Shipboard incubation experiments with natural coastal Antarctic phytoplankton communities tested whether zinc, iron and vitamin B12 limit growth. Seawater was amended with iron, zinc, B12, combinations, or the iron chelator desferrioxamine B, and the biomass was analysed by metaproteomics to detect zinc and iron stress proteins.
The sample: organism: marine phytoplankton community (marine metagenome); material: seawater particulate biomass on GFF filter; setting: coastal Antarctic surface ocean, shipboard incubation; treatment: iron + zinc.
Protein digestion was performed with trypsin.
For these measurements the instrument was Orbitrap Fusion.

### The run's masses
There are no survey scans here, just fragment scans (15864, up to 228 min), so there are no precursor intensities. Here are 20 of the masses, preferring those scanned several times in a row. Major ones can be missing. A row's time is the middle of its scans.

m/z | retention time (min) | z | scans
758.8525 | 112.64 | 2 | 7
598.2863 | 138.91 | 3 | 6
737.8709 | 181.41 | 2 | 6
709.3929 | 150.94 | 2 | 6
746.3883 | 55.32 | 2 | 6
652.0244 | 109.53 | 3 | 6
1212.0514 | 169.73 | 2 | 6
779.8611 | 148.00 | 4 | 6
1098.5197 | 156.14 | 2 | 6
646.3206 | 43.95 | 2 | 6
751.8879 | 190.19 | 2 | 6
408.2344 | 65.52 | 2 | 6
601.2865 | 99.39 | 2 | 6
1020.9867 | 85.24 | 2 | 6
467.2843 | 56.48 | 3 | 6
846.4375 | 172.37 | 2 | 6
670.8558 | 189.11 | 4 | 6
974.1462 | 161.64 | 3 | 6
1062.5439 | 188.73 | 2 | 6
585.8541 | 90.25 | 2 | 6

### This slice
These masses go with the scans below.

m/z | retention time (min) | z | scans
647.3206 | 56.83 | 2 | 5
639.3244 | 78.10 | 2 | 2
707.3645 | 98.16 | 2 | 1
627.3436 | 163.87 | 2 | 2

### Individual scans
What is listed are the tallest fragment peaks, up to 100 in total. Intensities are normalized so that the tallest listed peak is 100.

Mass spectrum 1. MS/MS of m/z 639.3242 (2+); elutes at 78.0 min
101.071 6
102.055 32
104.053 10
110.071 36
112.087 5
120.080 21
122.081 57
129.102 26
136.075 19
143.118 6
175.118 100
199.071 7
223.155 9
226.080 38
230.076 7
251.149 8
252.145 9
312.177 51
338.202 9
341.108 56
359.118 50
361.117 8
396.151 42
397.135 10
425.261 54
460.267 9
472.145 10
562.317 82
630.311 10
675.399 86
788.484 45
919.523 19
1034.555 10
What it could be:
#1 ENDMLLHLHR [99%]
What each peak is: 102.055 (a(1)); 104.053 (immonium M); 110.071 (immonium H); 112.087 (immonium R-NH3); 175.118 (y(1)); 223.155 (int(LH-CO)); 226.080 (b(2)-H2O); 230.076 (int(ND)); 251.149 (int(LH)); 312.177 (y(2)); 338.202 (y(5)++); 341.108 (b(3)-H2O); 359.118 (b(3)); 361.117 (int(NDM)); 425.261 (y(3)); 460.267 (y(7)++); 472.145 (b(4)-H2O); 562.317 (y(4)); 630.311 (p-H2O++); 675.399 (y(5)); 788.484 (y(6)); 919.523 (y(7)); 1034.555 (y(8))

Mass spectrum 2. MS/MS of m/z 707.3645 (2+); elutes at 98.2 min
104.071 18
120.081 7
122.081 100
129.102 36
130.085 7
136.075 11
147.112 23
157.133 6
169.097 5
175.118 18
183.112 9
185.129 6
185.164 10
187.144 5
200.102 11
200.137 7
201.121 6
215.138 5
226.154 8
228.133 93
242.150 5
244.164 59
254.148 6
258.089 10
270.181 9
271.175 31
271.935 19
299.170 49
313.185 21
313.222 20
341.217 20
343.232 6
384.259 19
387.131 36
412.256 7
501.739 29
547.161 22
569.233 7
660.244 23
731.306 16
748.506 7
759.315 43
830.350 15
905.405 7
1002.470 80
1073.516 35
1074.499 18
What it could be:
#1 AGVIAPC(+57.02)EC(+57.02)IVPK [99%]
What each peak is: 129.102 (y(1)-H2O); 130.085 (y(1)-NH3); 147.112 (y(1)); 200.137 (a(3)); 226.154 (y(2)-H2O); 228.133 (b(3)); 244.164 (y(2)); 270.181 (int(GVI)); 313.222 (a(4)); 341.217 (b(4)); 343.232 (y(3)); 384.259 (a(5)); 387.131 (int(PC(+57.02)E)); 412.256 (b(5)); 501.739 (y(8)++); 547.161 (int(PC(+57.02)EC(+57.02))); 660.244 (int(PC(+57.02)EC(+57.02)I)); 759.315 (int(PC(+57.02)EC(+57.02)IV)); 1002.470 (y(8)); 1073.516 (y(9))

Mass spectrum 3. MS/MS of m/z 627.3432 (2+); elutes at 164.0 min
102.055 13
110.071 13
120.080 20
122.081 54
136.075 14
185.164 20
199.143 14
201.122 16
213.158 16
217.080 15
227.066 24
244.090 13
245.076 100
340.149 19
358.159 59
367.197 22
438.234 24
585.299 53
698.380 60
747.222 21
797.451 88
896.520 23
What it could be:
#1 EDLVVIFAGYK [99%]
What each peak is: 102.055 (a(1)); 120.080 (immonium F); 136.075 (immonium Y); 185.164 (int(LV-CO)); 199.143 (int(VV)); 213.158 (int(LV)); 217.080 (a(2)); 227.066 (b(2)-H2O); 245.076 (b(2)); 340.149 (b(3)-H2O); 358.159 (b(3)); 367.197 (y(3)); 438.234 (y(4)); 585.299 (y(5)); 698.380 (y(6)); 797.451 (y(7)); 896.520 (y(8))

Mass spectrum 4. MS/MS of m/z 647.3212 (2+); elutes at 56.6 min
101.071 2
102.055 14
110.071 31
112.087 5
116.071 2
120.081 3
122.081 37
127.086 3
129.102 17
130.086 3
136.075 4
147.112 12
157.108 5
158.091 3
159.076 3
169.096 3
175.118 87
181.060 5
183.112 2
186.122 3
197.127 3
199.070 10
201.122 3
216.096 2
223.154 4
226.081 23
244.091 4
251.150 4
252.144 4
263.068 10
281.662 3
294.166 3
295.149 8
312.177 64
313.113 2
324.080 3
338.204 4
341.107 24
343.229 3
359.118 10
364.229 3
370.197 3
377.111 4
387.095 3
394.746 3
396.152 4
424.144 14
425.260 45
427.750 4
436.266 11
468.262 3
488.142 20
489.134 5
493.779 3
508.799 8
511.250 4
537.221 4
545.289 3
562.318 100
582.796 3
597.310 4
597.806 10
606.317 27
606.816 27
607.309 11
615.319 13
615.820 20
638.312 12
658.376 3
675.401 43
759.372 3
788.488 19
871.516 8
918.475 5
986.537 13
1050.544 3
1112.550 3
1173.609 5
Compared with scan 1, this peptide measures about 15.99 Da heavier. The peaks in common include that scan's b(3), y(1), y(2), y(3), y(4), y(5), y(5)++ and y(6). Shifted by that mass, divided by the ion's charge: that scan's y(7)++ to 468.262, y(8) to 1050.544.
What it could be:
#1 ENDM(+15.99)LLHLHR [99%]
What each peak is: 102.055 (a(1)); 110.071 (immonium H); 112.087 (immonium R-NH3); 157.108 (y(1)-H2O); 158.091 (y(1)-NH3); 175.118 (y(1)); 216.096 (a(2)); 223.154 (int(LH-CO)); 226.081 (b(2)-H2O); 244.091 (b(2)); 251.150 (int(LH)); 263.068 (int(DM(+15.99))); 294.166 (y(2)-H2O); 295.149 (y(2)-NH3); 312.177 (y(2)); 338.204 (y(5)++); 341.107 (b(3)-H2O); 359.118 (b(3)); 364.229 (int(LLH)); 377.111 (int(NDM(+15.99))); 394.746 (y(6)++); 425.260 (y(3)); 436.266 (y(7)-CH4SO++); 468.262 (y(7)++); 488.142 (b(4)-H2O); 545.289 (y(4)-NH3); 562.318 (y(4)); 582.796 (y(9)++); 615.319 (p-CH4SO++); 638.312 (p-H2O++); 658.376 (y(5)-NH3); 675.401 (y(5)); 788.488 (y(6)); 871.516 (y(7)-CH4SO); 1050.544 (y(8))

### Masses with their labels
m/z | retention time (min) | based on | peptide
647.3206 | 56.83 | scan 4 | ENDM(+15.99)LLHLHR
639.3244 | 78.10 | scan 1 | ENDMLLHLHR
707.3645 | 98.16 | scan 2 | AGVIAPC(+57.02)EC(+57.02)IVPK
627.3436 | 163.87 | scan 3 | EDLVVIFAGYK